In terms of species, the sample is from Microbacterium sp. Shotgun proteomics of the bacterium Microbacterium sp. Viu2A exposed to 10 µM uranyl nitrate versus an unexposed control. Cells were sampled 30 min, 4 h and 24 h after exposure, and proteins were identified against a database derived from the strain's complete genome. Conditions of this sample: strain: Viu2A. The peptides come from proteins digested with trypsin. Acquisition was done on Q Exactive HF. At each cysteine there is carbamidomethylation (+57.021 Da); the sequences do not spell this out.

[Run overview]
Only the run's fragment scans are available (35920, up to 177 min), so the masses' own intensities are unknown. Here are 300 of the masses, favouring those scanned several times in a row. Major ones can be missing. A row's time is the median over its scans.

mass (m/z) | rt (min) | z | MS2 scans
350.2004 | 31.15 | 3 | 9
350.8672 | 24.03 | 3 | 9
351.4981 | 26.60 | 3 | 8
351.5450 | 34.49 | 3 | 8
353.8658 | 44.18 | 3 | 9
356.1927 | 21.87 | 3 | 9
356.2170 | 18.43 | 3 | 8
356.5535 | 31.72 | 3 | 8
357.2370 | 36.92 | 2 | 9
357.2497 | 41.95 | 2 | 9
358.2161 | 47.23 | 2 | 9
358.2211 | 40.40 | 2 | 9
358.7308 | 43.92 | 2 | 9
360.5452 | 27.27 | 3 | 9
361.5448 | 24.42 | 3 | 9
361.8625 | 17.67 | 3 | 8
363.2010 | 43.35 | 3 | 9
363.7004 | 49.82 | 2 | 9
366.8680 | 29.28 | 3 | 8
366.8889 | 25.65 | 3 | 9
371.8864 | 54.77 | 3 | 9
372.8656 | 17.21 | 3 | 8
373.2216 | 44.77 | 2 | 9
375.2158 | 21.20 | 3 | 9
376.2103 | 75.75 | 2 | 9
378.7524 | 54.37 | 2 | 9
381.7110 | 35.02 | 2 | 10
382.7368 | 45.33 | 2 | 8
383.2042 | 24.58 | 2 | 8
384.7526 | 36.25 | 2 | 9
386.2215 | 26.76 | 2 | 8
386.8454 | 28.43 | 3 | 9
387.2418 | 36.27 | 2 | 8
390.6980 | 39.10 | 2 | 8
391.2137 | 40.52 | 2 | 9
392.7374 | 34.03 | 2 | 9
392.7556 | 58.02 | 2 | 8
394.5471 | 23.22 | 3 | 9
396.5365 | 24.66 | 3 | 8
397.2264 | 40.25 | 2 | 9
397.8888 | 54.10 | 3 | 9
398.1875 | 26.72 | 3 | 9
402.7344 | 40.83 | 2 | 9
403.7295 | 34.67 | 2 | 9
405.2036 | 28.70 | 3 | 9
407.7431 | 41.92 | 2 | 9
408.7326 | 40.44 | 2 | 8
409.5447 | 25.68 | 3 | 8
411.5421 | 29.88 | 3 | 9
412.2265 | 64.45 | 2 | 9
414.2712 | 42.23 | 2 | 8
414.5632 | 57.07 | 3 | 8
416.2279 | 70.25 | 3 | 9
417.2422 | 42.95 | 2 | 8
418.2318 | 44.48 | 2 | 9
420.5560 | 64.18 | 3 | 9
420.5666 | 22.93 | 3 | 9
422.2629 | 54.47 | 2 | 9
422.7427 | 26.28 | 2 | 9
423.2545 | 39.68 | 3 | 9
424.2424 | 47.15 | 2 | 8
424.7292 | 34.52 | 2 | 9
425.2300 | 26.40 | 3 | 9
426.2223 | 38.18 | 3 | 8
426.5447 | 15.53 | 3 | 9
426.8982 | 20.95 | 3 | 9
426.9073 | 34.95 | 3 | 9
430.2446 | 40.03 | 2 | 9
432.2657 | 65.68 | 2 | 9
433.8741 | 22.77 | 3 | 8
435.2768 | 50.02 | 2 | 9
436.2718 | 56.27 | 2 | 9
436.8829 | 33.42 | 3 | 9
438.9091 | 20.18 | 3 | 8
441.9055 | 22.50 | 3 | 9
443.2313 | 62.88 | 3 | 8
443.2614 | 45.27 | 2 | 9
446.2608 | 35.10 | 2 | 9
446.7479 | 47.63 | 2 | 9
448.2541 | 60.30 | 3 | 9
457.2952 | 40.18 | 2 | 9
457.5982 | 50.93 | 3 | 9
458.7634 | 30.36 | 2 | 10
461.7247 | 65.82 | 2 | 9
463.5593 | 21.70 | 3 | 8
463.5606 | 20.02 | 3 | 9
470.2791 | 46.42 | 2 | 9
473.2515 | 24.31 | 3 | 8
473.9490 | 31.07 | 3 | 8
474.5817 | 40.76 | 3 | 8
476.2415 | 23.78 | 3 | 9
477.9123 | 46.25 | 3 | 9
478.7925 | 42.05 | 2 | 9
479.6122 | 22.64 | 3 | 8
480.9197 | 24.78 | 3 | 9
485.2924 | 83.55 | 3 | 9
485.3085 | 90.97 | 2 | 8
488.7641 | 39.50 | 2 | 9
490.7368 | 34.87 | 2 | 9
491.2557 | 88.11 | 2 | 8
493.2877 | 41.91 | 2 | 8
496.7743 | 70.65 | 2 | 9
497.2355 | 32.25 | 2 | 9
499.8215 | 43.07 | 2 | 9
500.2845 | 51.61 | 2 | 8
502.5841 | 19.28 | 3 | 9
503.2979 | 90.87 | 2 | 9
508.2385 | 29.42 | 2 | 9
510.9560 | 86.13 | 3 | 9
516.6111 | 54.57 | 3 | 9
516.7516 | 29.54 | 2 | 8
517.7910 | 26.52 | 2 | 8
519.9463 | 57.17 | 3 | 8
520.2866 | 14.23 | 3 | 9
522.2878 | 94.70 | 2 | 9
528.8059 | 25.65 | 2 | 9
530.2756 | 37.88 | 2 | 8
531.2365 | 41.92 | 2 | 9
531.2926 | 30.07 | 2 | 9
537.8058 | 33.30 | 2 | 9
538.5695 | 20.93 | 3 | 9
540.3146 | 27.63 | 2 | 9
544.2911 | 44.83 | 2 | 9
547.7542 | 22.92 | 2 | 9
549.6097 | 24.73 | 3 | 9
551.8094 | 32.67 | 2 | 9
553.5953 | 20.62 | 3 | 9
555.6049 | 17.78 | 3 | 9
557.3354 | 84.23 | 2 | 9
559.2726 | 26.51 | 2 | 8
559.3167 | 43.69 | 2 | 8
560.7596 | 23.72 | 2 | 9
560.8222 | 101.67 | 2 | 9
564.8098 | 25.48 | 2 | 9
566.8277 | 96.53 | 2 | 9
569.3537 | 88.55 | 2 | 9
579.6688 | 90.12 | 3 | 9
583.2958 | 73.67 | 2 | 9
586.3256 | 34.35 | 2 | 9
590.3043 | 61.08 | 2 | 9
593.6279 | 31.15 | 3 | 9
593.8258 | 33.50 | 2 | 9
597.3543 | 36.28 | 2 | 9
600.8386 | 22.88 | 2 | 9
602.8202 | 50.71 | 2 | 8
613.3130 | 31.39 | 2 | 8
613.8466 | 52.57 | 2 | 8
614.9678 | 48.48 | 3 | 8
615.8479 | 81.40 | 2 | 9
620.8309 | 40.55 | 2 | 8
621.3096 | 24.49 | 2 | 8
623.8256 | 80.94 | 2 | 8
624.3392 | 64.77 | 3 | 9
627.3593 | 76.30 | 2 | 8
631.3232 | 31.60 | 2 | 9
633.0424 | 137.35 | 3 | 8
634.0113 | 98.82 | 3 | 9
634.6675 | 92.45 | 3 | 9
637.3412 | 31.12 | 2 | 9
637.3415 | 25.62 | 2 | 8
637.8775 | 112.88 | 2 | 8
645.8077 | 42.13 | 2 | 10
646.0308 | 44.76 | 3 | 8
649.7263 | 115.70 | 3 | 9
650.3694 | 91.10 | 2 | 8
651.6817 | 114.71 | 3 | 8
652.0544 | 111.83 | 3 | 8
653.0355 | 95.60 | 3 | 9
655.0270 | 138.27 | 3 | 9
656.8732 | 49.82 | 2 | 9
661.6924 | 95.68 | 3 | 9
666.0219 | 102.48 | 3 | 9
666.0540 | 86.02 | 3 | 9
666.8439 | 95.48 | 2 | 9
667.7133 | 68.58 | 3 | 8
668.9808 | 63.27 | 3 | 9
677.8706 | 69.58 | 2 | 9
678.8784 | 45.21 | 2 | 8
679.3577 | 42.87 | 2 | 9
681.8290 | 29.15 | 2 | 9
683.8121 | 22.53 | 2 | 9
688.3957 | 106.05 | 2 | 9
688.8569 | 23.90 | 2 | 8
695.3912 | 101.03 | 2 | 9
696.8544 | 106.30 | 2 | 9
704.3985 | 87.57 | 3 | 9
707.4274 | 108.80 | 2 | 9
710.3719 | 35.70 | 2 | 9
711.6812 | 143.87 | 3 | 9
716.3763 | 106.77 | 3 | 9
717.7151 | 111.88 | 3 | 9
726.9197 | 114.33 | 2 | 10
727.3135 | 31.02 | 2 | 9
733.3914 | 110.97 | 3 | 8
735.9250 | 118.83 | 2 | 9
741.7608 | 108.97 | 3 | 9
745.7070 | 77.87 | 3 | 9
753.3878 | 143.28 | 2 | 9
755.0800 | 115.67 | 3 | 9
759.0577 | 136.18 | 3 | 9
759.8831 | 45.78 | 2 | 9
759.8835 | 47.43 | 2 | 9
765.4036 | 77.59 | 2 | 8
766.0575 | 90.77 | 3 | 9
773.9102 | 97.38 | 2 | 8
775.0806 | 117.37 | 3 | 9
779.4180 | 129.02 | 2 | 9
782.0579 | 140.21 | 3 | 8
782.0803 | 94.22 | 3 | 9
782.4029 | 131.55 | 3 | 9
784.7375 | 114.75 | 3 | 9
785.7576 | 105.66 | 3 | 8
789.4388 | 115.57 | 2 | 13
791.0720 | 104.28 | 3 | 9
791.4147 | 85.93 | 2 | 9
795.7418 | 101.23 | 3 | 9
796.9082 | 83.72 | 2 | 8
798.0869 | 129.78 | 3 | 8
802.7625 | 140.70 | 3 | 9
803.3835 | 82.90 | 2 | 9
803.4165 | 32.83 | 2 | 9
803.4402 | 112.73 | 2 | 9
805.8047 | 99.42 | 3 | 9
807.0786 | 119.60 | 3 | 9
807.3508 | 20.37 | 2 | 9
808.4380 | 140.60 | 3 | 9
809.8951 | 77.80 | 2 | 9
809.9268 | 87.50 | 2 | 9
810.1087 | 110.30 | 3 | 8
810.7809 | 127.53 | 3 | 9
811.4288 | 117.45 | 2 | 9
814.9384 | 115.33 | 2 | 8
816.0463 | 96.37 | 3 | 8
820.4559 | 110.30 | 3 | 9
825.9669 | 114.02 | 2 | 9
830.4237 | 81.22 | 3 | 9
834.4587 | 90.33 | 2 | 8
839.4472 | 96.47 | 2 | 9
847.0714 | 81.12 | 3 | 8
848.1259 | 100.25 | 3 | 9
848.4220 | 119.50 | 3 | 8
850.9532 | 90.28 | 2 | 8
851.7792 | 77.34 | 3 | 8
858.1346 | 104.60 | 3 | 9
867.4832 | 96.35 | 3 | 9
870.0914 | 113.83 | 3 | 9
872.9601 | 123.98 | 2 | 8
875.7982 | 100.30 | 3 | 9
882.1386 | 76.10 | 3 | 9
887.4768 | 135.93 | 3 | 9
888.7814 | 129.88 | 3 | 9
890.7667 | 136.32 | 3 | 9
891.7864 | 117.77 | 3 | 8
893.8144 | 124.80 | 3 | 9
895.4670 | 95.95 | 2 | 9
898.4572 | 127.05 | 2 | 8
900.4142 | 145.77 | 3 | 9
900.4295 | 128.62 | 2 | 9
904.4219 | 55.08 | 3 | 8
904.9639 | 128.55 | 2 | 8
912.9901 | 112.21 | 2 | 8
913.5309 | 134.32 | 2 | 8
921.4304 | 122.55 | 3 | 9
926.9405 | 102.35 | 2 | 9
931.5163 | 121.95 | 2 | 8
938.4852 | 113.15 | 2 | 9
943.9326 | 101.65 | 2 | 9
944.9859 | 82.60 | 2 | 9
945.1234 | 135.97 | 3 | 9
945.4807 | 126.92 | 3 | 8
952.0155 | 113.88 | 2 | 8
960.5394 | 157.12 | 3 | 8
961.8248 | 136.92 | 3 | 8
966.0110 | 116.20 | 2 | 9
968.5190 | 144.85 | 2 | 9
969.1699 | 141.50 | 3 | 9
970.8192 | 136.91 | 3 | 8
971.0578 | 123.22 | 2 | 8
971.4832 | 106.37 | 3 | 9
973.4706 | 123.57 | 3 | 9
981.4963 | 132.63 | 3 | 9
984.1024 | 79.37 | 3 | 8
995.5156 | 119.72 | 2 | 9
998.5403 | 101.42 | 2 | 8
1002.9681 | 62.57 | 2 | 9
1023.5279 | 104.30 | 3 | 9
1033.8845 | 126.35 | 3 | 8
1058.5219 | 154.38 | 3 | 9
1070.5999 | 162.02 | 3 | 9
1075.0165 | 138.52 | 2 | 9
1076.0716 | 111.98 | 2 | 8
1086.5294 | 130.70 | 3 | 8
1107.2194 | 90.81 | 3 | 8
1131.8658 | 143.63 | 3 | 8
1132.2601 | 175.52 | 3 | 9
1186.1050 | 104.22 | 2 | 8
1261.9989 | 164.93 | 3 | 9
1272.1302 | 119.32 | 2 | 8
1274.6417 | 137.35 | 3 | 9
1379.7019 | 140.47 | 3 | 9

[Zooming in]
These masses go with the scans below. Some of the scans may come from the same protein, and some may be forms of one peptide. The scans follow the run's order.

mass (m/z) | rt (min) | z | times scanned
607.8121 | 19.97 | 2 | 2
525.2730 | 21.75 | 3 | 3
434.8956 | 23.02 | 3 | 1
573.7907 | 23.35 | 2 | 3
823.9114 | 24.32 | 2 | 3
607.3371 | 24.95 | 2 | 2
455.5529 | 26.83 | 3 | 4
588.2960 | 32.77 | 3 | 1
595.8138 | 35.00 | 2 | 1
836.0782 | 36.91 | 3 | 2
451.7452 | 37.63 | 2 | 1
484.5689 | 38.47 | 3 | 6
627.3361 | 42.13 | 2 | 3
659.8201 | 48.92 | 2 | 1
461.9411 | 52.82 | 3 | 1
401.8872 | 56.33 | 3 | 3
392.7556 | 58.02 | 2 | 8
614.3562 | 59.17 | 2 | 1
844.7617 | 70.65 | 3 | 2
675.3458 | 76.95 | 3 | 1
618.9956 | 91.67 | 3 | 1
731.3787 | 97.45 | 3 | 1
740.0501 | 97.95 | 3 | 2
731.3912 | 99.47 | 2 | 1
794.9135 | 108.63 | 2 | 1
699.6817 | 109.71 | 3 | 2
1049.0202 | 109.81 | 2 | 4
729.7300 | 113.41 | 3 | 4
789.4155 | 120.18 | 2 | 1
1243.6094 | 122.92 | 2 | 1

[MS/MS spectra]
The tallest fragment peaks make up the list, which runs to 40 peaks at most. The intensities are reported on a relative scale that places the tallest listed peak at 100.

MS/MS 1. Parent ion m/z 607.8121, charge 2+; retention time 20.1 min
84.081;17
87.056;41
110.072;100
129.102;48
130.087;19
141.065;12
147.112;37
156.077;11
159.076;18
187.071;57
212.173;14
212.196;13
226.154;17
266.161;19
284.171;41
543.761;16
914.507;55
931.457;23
Explained peaks: 147.11 y1 | 284.17 y2 | 914.51 y7 | 187.07 b2 | 931.46 b8 | 129.10 y1-H2O | 130.09 y1-NH3 | 266.16 y2-H2O | 159.08 a2 | 226.15 int(PK) | 84.08 immonium K-NH3 | 87.06 immonium N | 110.07 immonium H
Candidate sequences:
1) GENPKEYLHK | good
Protein: Dehydrogenase (MLI01_18460, A0A4Y4B5A4, Microbacterium maritypicum)

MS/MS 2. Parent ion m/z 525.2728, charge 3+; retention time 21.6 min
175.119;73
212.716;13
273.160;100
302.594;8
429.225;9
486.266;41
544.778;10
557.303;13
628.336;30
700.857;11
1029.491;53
Explained peaks: 175.12 y1 | 273.16 y4 2+ | 544.78 y10 2+ | 486.27 b4 | 557.30 b5 | 628.34 b6 | 1029.49 b10
Candidate sequences:
1) RITDAATANDVRDR | good
Protein: Glucose-6-phosphate dehydrogenase assembly protein OpcA (NMQ05_08020, A0ACD4BA87, Microbacterium maritypicum)

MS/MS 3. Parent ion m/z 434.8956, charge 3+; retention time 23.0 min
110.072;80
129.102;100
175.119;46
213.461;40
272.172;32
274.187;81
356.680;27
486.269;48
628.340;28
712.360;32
Relative to scan 2, this peptide measures about 271.13 Da lighter. The peaks in common include that scan's b4, b6 and y1.
Explained peaks: 175.12 y1 | 274.19 y2 | 486.27 b4 | 628.34 b6 | 712.36 b7-NH3 | 356.68 b7-NH3 2+
Candidate sequences:
1) RITDAATANDVR | good
Protein: Glucose-6-phosphate dehydrogenase assembly protein OpcA (NMQ05_08020, A0ACD4BA87, Microbacterium maritypicum)

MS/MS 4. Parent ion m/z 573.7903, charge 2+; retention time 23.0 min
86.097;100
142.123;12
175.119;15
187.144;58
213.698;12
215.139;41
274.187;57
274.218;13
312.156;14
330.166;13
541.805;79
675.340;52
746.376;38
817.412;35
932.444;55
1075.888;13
Against scan 3, this peptide measures about 156.10 Da lighter. Shared peaks include scan 3's y1 and y2. Shifted by that mass: that scan's b4 to 330.17 (b3 here).
Explained peaks: 175.12 y1 | 274.19 y2 | 675.34 y6 | 746.38 y7 | 817.41 y8 | 932.44 y9 | 215.14 b2 | 330.17 b3 | 312.16 b3-H2O | 187.14 a2 | 86.10 immonium L/I
Candidate sequences:
1) ITDAATANDVR | firm
Protein: Glucose-6-phosphate dehydrogenase assembly protein OpcA (NMQ05_08020, A0ACD4BA87, Microbacterium maritypicum)

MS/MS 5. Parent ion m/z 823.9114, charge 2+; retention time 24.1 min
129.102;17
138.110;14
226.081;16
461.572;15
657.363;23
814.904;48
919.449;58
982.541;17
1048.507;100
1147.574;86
Explained peaks: 657.36 y6 | 919.45 y8 | 1048.51 y9 | 1147.57 y10 | 129.10 y1-H2O | 226.08 b2-H2O | 814.90 precursor-H2O 2+
Candidate sequences:
1) ENQKVEFDAERGPK | good
Protein: Cold-shock protein (NMQ05_01590, A0ACD4B760, Microbacterium maritypicum)

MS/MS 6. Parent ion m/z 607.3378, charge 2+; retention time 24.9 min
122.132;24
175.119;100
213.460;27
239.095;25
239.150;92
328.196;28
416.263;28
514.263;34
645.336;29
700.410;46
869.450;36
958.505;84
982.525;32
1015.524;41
Explained peaks: 175.12 y1 | 416.26 y4 | 700.41 y8 | 958.51 y10 | 514.26 b4 | 869.45 b9 | 982.53 b10 | 328.20 y3-NH3 | 239.15 b2-NH3
Candidate sequences:
1) VREEGGAVALGR | firm
Protein: Glucose-6-phosphate dehydrogenase assembly protein OpcA (NMQ05_08020, A0ACD4BA87, Microbacterium maritypicum)

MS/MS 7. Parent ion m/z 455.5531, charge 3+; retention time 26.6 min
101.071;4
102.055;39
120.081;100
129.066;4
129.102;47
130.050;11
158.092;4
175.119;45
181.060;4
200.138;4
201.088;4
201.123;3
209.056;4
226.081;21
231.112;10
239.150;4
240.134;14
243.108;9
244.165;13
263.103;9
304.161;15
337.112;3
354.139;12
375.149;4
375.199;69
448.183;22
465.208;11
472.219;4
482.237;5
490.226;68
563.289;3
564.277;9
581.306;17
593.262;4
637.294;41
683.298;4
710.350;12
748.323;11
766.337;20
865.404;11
Relative to scan 5, the neutral mass is about 282.17 Da lighter. Shifted by that mass: that scan's y6 to 375.20 (y3 here), y9 to 766.34 (y6 here), y10 to 865.40 (y7 here).
Explained peaks: 175.12 y1 | 304.16 y2 | 375.20 y3 | 490.23 y4 | 637.29 y5 | 766.34 y6 | 865.40 y7 | 158.09 y1-NH3 | 472.22 y4-H2O | 748.32 y6-H2O | 226.08 b2-H2O | 354.14 b3-H2O | 482.24 b4-H2O | 581.31 b5-H2O | 710.35 b6-H2O | 102.06 a1 | 201.09 int(AE) | 243.11 int(NQ) | 263.10 int(FD) | 101.07 immonium Q | 120.08 immonium F
Candidate sequences:
1) ENQKVEFDAER | firm
Protein: Cold-shock protein (NMQ05_01590, A0ACD4B760, Microbacterium maritypicum)

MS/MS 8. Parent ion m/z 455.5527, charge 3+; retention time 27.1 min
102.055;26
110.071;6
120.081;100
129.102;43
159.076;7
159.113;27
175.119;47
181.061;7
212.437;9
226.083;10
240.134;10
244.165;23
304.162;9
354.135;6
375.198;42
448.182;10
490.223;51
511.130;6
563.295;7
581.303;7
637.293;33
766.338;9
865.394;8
Same precursor as scan 7. Shared peaks include scan 7's y1, y2, y3, y4, y5, y6 and y7.
Explained peaks: 175.12 y1 | 304.16 y2 | 375.20 y3 | 490.22 y4 | 637.29 y5 | 766.34 y6 | 865.39 y7 | 226.08 b2-H2O | 354.14 b3-H2O | 581.30 b5-H2O | 102.06 a1 | 120.08 immonium F
Candidate sequences:
1) ENQKVEFDAER | firm
Protein: Cold-shock protein (NMQ05_01590, A0ACD4B760, Microbacterium maritypicum)

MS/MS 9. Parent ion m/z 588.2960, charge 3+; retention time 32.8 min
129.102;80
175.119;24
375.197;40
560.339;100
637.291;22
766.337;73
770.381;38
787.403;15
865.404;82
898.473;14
Relative to scan 7, this peptide measures about 398.23 Da heavier. Recurring here: scan 7's y1, y3, y5, y6 and y7.
Explained peaks: 175.12 y1 | 375.20 y3 | 637.29 y5 | 766.34 y6 | 865.40 y7 | 770.38 b6 | 898.47 b7
Candidate sequences:
1) ELRENQKVEFDAER | good
Protein: Cold-shock protein (NMQ05_01590, A0ACD4B760, Microbacterium maritypicum)

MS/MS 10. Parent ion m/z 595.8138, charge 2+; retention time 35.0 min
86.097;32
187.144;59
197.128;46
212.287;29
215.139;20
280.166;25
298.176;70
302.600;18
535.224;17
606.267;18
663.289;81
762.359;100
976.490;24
Explained peaks: 535.22 y5 | 606.27 y6 | 663.29 y7 | 762.36 y8 | 976.49 y10 | 215.14 b2 | 197.13 b2-H2O | 298.18 b3-H2O | 187.14 a2 | 86.10 immonium L/I
Candidate sequences:
1) ITTIVGANGCGK | good
Protein: ABC transporter ATP-binding protein (NMQ05_01610, A0ACD4B6V6, Microbacterium maritypicum)

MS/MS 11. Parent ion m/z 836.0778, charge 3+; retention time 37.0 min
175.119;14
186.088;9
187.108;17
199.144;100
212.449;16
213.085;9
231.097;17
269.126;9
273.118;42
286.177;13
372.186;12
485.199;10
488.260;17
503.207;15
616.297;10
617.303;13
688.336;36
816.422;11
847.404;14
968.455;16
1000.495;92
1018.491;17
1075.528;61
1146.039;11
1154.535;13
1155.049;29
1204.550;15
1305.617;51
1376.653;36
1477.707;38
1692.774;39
Explained peaks: nothing assigned
Candidate sequences: unknown

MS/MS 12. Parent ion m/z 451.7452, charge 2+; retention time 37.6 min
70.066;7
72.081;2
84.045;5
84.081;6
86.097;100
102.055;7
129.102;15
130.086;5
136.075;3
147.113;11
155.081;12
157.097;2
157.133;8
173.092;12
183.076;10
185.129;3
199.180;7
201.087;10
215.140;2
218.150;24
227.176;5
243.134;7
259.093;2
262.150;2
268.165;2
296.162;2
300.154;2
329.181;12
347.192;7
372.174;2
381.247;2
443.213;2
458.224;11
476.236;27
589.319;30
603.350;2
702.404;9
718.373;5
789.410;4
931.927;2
Explained peaks: 147.11 y1 | 218.15 y2 | 347.19 y3 | 476.24 y4 | 589.32 y5 | 702.40 y6 | 201.09 b2 | 129.10 y1-H2O | 130.09 y1-NH3 | 329.18 y3-H2O | 458.22 y4-H2O | 183.08 b2-H2O | 296.16 b3-H2O | 102.06 a1 | 173.09 a2 | 199.18 int(LL-CO) | 215.14 int(LE-CO) | 227.18 int(LL) | 243.13 int(LE) | 259.09 int(EE) | 372.17 int(LEE) | 443.21 int(LEEA) | 84.05 immonium E-H2O | 84.08 immonium K-NH3 | 86.10 immonium L/I
Candidate sequences:
1) EALLEEAK | firm
Protein: DNA repair ATPase (MLI01_19190, A0A4Y4B9R2, Microbacterium maritypicum)
Likely co-fragmented peptide: IADIVESR, 2+, precursor 451.75. Ions: 185.13 b2 | 262.15 y2 | 300.15 b3 | 603.35 y5 | 718.37 y6 | 789.41 y7

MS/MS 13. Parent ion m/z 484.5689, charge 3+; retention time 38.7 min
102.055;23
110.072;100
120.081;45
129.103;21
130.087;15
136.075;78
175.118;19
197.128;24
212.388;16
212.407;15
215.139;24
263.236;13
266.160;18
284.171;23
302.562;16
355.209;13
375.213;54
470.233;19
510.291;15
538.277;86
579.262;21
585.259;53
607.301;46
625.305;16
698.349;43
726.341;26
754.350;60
Explained peaks: 284.17 y2 | 355.21 y3 | 470.23 y4 | 585.26 y5 | 698.35 y6 | 375.21 b3 | 538.28 b4 | 625.31 b5 | 754.35 b6 | 129.10 y1-H2O | 130.09 y1-NH3 | 266.16 y2-H2O | 607.30 b5-H2O | 102.06 immonium E | 110.07 immonium H | 120.08 immonium F | 136.08 immonium Y
Candidate sequences:
1) RAFYSELDDAHK | firm
Protein: DNA repair ATPase (MLI01_19190, A0A4Y4B9R2, Microbacterium maritypicum)

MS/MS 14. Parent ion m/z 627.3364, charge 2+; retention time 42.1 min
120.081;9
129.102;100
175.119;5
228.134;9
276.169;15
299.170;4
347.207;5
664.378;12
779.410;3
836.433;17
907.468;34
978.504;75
Explained peaks: 175.12 y1 | 664.38 y6 | 779.41 y7 | 836.43 y8 | 907.47 y9 | 978.50 y10 | 276.17 b2 | 347.21 b3 | 120.08 immonium F
Candidate sequences:
1) FKAAGDALYAAR | firm
Protein: DNA repair ATPase (MLI01_19190, A0A4Y4B9R2, Microbacterium maritypicum)

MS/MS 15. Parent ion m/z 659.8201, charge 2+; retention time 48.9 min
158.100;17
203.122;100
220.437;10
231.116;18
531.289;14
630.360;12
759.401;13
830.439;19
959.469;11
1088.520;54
Explained peaks: 531.29 y5 | 630.36 y6 | 759.40 y7 | 830.44 y8 | 959.47 y9 | 1088.52 y10 | 231.12 b2 | 203.12 a2
Candidate sequences:
1) MVEEAEVVEGAR | firm
Protein: UDP-N-acetylmuramoylalanine--D-glutamate ligase (murD, A0A4Y4B664, Microbacterium maritypicum)

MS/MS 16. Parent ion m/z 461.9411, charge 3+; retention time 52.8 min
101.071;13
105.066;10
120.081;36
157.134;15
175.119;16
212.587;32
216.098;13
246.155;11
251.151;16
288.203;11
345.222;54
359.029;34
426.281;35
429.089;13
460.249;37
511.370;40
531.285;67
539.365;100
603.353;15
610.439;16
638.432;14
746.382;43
Explained peaks: 175.12 y1 | 246.16 y2 | 345.22 y3 | 460.25 y4 | 531.29 y5 | 746.38 y7 | 426.28 b4 | 539.37 b5 | 638.43 b6 | 511.37 a5 | 610.44 a6 | 216.10 int(SQ) | 101.07 immonium Q
Candidate sequences:
1) RLVGIVSQADVAR | firm
Protein: CBS domain-containing protein (NMQ05_15135, A0ACD4B471, Microbacterium maritypicum)

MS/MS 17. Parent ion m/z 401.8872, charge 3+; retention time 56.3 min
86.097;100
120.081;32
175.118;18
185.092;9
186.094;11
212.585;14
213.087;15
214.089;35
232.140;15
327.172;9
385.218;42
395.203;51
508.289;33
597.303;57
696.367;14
Explained peaks: 175.12 y1 | 232.14 y2 | 395.20 y3 | 508.29 y4 | 385.22 b3 | 597.30 b5 | 696.37 b6 | 185.09 int(DP-CO) | 213.09 int(DP) | 86.10 immonium L/I
Candidate sequences:
1) RLDPDVLYGR | firm
Protein: Glucose-6-phosphate dehydrogenase assembly protein OpcA (NMQ05_08020, A0ACD4BA87, Microbacterium maritypicum)

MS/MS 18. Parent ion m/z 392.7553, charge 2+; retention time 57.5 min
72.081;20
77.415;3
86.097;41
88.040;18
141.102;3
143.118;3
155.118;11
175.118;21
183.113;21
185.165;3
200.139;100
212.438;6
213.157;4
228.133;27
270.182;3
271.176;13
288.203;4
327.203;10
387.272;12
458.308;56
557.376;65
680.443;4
Explained peaks: 175.12 y1 | 288.20 y2 | 387.27 y3 | 458.31 y4 | 557.38 y5 | 228.13 b2 | 327.20 b3 | 271.18 y2-NH3 | 200.14 a2 | 185.17 int(LV-CO) | 213.16 int(LV) | 270.18 int(VAV) | 72.08 immonium V | 86.10 immonium L/I
Candidate sequences:
1) NLVAVLR | good
2) NIVAVLR | speculative
Protein: Dehydrogenase (MLI01_18460, A0A4Y4B5A4, Microbacterium maritypicum)

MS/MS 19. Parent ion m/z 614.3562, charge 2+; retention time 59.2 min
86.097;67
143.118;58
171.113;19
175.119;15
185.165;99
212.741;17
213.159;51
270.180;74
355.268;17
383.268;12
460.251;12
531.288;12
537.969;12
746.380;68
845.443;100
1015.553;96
Relative to scan 16, this peptide measures about 156.10 Da lighter. Recurring here: scan 16's y1, y4, y5 and y7. Shifted by that mass: scan 16's b4 to 270.18 (b3 here), b5 to 383.27 (b4 here).
Explained peaks: 175.12 y1 | 460.25 y4 | 531.29 y5 | 746.38 y7 | 845.44 y8 | 1015.55 y10 | 213.16 b2 | 270.18 b3 | 383.27 b4 | 185.17 a2 | 355.27 a4 | 143.12 int(GI-CO) | 171.11 int(GI) | 86.10 immonium L/I
Candidate sequences:
1) LVGIVSQADVAR | firm
Protein: CBS domain-containing protein (NMQ05_15135, A0ACD4B471, Microbacterium maritypicum)

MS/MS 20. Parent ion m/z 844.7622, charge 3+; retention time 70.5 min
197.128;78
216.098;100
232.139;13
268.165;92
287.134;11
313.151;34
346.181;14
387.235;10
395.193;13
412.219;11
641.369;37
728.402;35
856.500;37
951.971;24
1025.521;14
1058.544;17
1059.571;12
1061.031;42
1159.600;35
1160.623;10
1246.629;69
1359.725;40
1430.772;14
Explained peaks: 232.14 y2 | 346.18 y3 | 641.37 y6 | 728.40 y7 | 856.50 y8 | 1058.54 y10 | 1159.60 y11 | 1246.63 y12 | 1359.73 y13 | 1430.77 y14 | 951.97 y19 2+ | 1025.52 y20 2+ | 1061.03 y21 2+ | 216.10 b2 | 313.15 b3 | 412.22 b4 | 395.19 b4-NH3 | 197.13 int(PV) | 268.17 int(PVA) | 287.13 int(ASQ)
Candidate sequences:
1) TNPVAFGEASQALSTSDKSPVVNGR | firm
Protein: Nucleotidyltransferase (NMQ05_03180, A0ACD4B7N9, Microbacterium maritypicum)

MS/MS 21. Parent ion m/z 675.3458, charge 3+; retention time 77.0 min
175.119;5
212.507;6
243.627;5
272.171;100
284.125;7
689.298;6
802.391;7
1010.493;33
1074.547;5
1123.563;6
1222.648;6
Explained peaks: 175.12 y1 | 272.17 y2 | 689.30 y6 | 802.39 y7 | 1010.49 b10 | 1123.56 b11 | 1222.65 b12 | 284.13 int(PGE)
Candidate sequences:
1) SSLRPGEPADIVLCAADPR | good
Protein: Amidohydrolase family protein (F6W70_07970, A0AAD3X5D4, Microbacterium maritypicum)

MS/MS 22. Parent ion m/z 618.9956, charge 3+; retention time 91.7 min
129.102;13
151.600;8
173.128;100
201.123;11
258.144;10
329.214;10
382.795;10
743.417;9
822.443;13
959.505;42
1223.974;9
Explained peaks: 822.44 y7 | 959.51 y8 | 201.12 b2 | 258.14 b3 | 173.13 a2
Candidate sequences:
1) SLGVEPEAIHTALQSFR | good
Protein: UDP-N-acetylmuramoylalanine--D-glutamate ligase (murD, A0A4Y4B664, Microbacterium maritypicum)

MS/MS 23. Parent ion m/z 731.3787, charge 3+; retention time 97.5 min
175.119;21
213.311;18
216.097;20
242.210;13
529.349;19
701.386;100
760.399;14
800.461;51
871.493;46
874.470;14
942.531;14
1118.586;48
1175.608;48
Explained peaks: 175.12 y1 | 529.35 y5 | 701.39 y7 | 800.46 y8 | 871.49 y9 | 942.53 y10
Candidate sequences:
1) QAAHLIEEATDAAAVGDLAGLR | good
Protein: DNA repair ATPase (MLI01_19190, A0A4Y4B9R2, Microbacterium maritypicum)

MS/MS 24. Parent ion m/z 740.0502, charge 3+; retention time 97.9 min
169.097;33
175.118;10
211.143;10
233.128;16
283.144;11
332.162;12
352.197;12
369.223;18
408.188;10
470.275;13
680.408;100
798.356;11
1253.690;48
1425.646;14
Explained peaks: 175.12 y1 | 369.22 y3 | 470.28 y4 | 680.41 y6 | 1253.69 y11 | 169.10 b2 | 332.16 b3 | 1425.65 b12 | 352.20 y3-NH3 | 211.14 int(IP)
Candidate sequences:
1) APYFYVSHPSEFIPLTPPR | good
Protein: Uncharacterized protein (F6W70_14360, A0AAD3ZY39, Microbacterium maritypicum)

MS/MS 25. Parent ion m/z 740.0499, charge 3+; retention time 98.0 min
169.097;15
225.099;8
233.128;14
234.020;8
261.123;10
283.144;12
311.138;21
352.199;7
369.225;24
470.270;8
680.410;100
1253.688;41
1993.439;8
Same precursor as scan 24 and at about the same time. Shared peaks include scan 24's b2, y3, y4, y6 and y11.
Explained peaks: 369.23 y3 | 470.27 y4 | 680.41 y6 | 1253.69 y11 | 169.10 b2 | 352.20 y3-NH3 | 225.10 int(SH) | 233.13 int(PY-CO) | 261.12 int(PY) | 283.14 int(YF-CO) | 311.14 int(YF)
Candidate sequences:
1) APYFYVSHPSEFIPLTPPR | good
Protein: Uncharacterized protein (F6W70_14360, A0AAD3ZY39, Microbacterium maritypicum)

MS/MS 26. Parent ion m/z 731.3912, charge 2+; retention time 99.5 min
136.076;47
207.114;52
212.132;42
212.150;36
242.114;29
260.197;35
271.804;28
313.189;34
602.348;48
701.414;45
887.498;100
Explained peaks: 260.20 y2 | 602.35 y6 | 701.41 y7 | 887.50 y8 | 207.11 a2 | 242.11 int(PGS) | 136.08 immonium Y
Candidate sequences:
1) AYPGSVWVLGGDLK | good
Protein: UDP-N-acetylmuramoylalanine--D-glutamate ligase (murD, A0A4Y4B664, Microbacterium maritypicum)

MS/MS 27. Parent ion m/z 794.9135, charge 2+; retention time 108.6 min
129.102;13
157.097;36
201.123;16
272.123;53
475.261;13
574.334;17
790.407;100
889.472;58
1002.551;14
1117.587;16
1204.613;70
Explained peaks: 475.26 y5 | 574.33 y6 | 790.41 y8 | 889.47 y9 | 1002.55 y10 | 1117.59 y11 | 1204.61 y12 | 157.10 b2 | 272.12 b3 | 129.10 a2 | 201.12 int(IS)
Candidate sequences:
1) GVDISDLVSEVGATAR | firm
Protein: UDP-N-acetylmuramoylalanine--D-glutamate ligase (murD, A0A4Y4B664, Microbacterium maritypicum)

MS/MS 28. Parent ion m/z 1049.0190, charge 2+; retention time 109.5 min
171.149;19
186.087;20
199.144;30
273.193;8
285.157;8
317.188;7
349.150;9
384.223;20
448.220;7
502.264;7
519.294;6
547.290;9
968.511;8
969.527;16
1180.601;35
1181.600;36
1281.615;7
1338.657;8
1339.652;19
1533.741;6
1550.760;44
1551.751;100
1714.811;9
Explained peaks: 968.51 y8 | 1180.60 y10 | 1338.66 y12 | 1550.76 y14 | 199.14 b2 | 384.22 b4 | 547.29 b5 | 1533.74 y14-NH3 | 171.15 a2 | 519.29 a5 | 186.09 int(GQ) | 285.16 int(VGQ) | 349.15 int(GQY) | 448.22 int(VGQY) | 1181.60 y10 13C
Candidate sequences:
1) VVGQYPDGTPDEALAYFVR | good
Protein: DNA repair ATPase (MLI01_19190, A0A4Y4B9R2, Microbacterium maritypicum)

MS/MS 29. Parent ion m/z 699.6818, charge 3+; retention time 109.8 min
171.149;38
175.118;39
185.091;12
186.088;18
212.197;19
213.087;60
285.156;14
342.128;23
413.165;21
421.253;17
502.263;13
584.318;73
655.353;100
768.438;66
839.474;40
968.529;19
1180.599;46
Explained peaks: 175.12 y1 | 421.25 y3 | 584.32 y4 | 655.35 y5 | 768.44 y6 | 839.47 y7 | 1180.60 y10 | 171.15 a2 | 185.09 int(PD-CO) | 186.09 int(GQ) | 213.09 int(PD) | 285.16 int(VGQ) | 342.13 int(PDE) | 413.17 int(PDEA)
Candidate sequences:
1) VVGQYPDGTPDEALAYFVR | good
Protein: DNA repair ATPase (MLI01_19190, A0A4Y4B9R2, Microbacterium maritypicum)

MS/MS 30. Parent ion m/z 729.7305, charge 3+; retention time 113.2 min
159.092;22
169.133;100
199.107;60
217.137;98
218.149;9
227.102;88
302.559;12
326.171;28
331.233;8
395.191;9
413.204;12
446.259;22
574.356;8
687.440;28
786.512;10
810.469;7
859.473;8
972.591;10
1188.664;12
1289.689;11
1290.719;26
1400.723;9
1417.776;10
Explained peaks: 218.15 y2 | 331.23 y3 | 446.26 y4 | 574.36 y5 | 687.44 y6 | 786.51 y7 | 972.59 y8 | 1188.66 y10 | 1289.69 y11 | 1417.78 y12 | 1400.72 y12-NH3 | 217.14 a2 | 199.11 int(PE-CO) | 227.10 int(PE) | 326.17 int(PEV) | 413.20 int(PEVS) | 159.09 immonium W
Candidate sequences:
1) IMPEVSLQTSEWVLKDLAK | firm
Protein: Dehydrogenase (MLI01_18460, A0A4Y4B5A4, Microbacterium maritypicum)

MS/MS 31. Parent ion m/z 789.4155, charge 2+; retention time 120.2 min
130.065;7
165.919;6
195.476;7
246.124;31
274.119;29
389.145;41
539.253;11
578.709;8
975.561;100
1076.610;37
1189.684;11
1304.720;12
Explained peaks: 539.25 y5 | 975.56 y9 | 1076.61 y10 | 1189.68 y11 | 1304.72 y12 | 274.12 b2 | 389.15 b3 | 246.12 a2
Candidate sequences:
1) SWDITPLLIGSYGR | good
Protein: Nucleotidyltransferase (NMQ05_03180, A0ACD4B7N9, Microbacterium maritypicum)

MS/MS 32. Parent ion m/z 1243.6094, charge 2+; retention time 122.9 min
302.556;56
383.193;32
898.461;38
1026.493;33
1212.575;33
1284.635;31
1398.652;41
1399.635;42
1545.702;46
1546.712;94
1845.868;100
Explained peaks: 898.46 y8 | 1026.49 y9 | 1212.58 y10 | 1398.65 y12 | 1545.70 y13 | 383.19 b4-NH3
Candidate sequences:
1) QVTAELGELFDAWQAQQQNGPR | tentative
Protein: DNA repair ATPase (MLI01_19190, A0A4Y4B9R2, Microbacterium maritypicum), if the peptide is right

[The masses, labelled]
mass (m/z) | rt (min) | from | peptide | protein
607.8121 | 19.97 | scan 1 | GENPKEYLHK | Dehydrogenase (A0A4Y4B5A4)
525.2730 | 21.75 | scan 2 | RITDAATANDVRDR | Glucose-6-phosphate dehydrogenase assembly protein OpcA (A0ACD4BA87)
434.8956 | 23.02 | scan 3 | RITDAATANDVR | Glucose-6-phosphate dehydrogenase assembly protein OpcA (A0ACD4BA87)
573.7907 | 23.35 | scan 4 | ITDAATANDVR | Glucose-6-phosphate dehydrogenase assembly protein OpcA (A0ACD4BA87)
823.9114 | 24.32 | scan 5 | ENQKVEFDAERGPK | Cold-shock protein (A0ACD4B760)
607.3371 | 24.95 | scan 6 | VREEGGAVALGR | Glucose-6-phosphate dehydrogenase assembly protein OpcA (A0ACD4BA87)
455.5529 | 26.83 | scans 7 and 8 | ENQKVEFDAER | Cold-shock protein (A0ACD4B760)
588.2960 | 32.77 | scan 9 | ELRENQKVEFDAER | Cold-shock protein (A0ACD4B760)
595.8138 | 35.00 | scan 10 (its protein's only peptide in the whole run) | ITTIVGANGCGK | ABC transporter ATP-binding protein (A0ACD4B6V6) (rests on one peptide)
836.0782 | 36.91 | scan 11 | unassigned | -
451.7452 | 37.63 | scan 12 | EALLEEAK | DNA repair ATPase (A0A4Y4B9R2)
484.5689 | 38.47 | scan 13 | RAFYSELDDAHK | DNA repair ATPase (A0A4Y4B9R2)
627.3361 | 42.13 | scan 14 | FKAAGDALYAAR | DNA repair ATPase (A0A4Y4B9R2)
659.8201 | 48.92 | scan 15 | MVEEAEVVEGAR | murD
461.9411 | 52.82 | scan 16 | RLVGIVSQADVAR | CBS domain-containing protein (A0ACD4B471)
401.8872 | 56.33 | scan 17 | RLDPDVLYGR | Glucose-6-phosphate dehydrogenase assembly protein OpcA (A0ACD4BA87)
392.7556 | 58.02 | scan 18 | NLVAVLR | Dehydrogenase (A0A4Y4B5A4)
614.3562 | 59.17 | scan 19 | LVGIVSQADVAR | CBS domain-containing protein (A0ACD4B471)
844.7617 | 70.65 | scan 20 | TNPVAFGEASQALSTSDKSPVVNGR | Nucleotidyltransferase (A0ACD4B7N9)
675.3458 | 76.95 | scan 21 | SSLRPGEPADIVLCAADPR | Amidohydrolase family protein (A0AAD3X5D4)
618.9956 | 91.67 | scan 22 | SLGVEPEAIHTALQSFR | murD
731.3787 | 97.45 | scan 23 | QAAHLIEEATDAAAVGDLAGLR | DNA repair ATPase (A0A4Y4B9R2)
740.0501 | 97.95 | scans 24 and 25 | APYFYVSHPSEFIPLTPPR | Uncharacterized protein (A0AAD3ZY39)
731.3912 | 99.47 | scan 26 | AYPGSVWVLGGDLK | murD
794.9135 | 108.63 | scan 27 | GVDISDLVSEVGATAR | murD
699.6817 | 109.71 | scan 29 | VVGQYPDGTPDEALAYFVR | DNA repair ATPase (A0A4Y4B9R2)
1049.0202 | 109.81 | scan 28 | VVGQYPDGTPDEALAYFVR | DNA repair ATPase (A0A4Y4B9R2)
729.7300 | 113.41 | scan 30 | IMPEVSLQTSEWVLKDLAK | Dehydrogenase (A0A4Y4B5A4)
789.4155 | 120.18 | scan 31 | SWDITPLLIGSYGR | Nucleotidyltransferase (A0ACD4B7N9)
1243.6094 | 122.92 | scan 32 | QVTAELGELFDAWQAQQQNGPR (uncertain) | DNA repair ATPase (A0A4Y4B9R2), if the peptide is right

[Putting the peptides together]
- Scans 1, 18 and 30: 3 peptides of Dehydrogenase (MLI01_18460, A0A4Y4B5A4, Microbacterium maritypicum). These scans cover residues 214-232 and 346-362 of its 507 residues.
- Scans 2, 3, 4, 6 and 17: 5 peptides of Glucose-6-phosphate dehydrogenase assembly protein OpcA (NMQ05_08020, A0ACD4BA87, Microbacterium maritypicum). These scans cover residues 20-31, 140-153 and 286-295 of its 311 residues.
- Scans 5, 7, 8 and 9: 3 peptides of Cold-shock protein (NMQ05_01590, A0ACD4B760, Microbacterium maritypicum). These scans cover residues 41-57 of its 67 residues.
- Scans 12, 13, 14, 23, 28 and 29: 5 peptides of DNA repair ATPase (MLI01_19190, A0A4Y4B9R2, Microbacterium maritypicum). These scans cover residues 66-84, 113-134, 234-245, 297-308 and 327-334 of its 450 residues. Scan 32 may belong here too.
- Scans 15, 22, 26 and 27: 4 peptides of UDP-N-acetylmuramoylalanine--D-glutamate ligase (murD, A0A4Y4B664, Microbacterium maritypicum). These scans cover residues 255-266, 332-348 and 383-412 of its 511 residues.
- Scans 16 and 19: 2 peptides of CBS domain-containing protein (NMQ05_15135, A0ACD4B471, Microbacterium maritypicum). These scans cover residues 109-121 of its 137 residues.
- Scans 20 and 31: 2 peptides of Nucleotidyltransferase (NMQ05_03180, A0ACD4B7N9, Microbacterium maritypicum). These scans cover residues 44-57 and 162-186 of its 348 residues.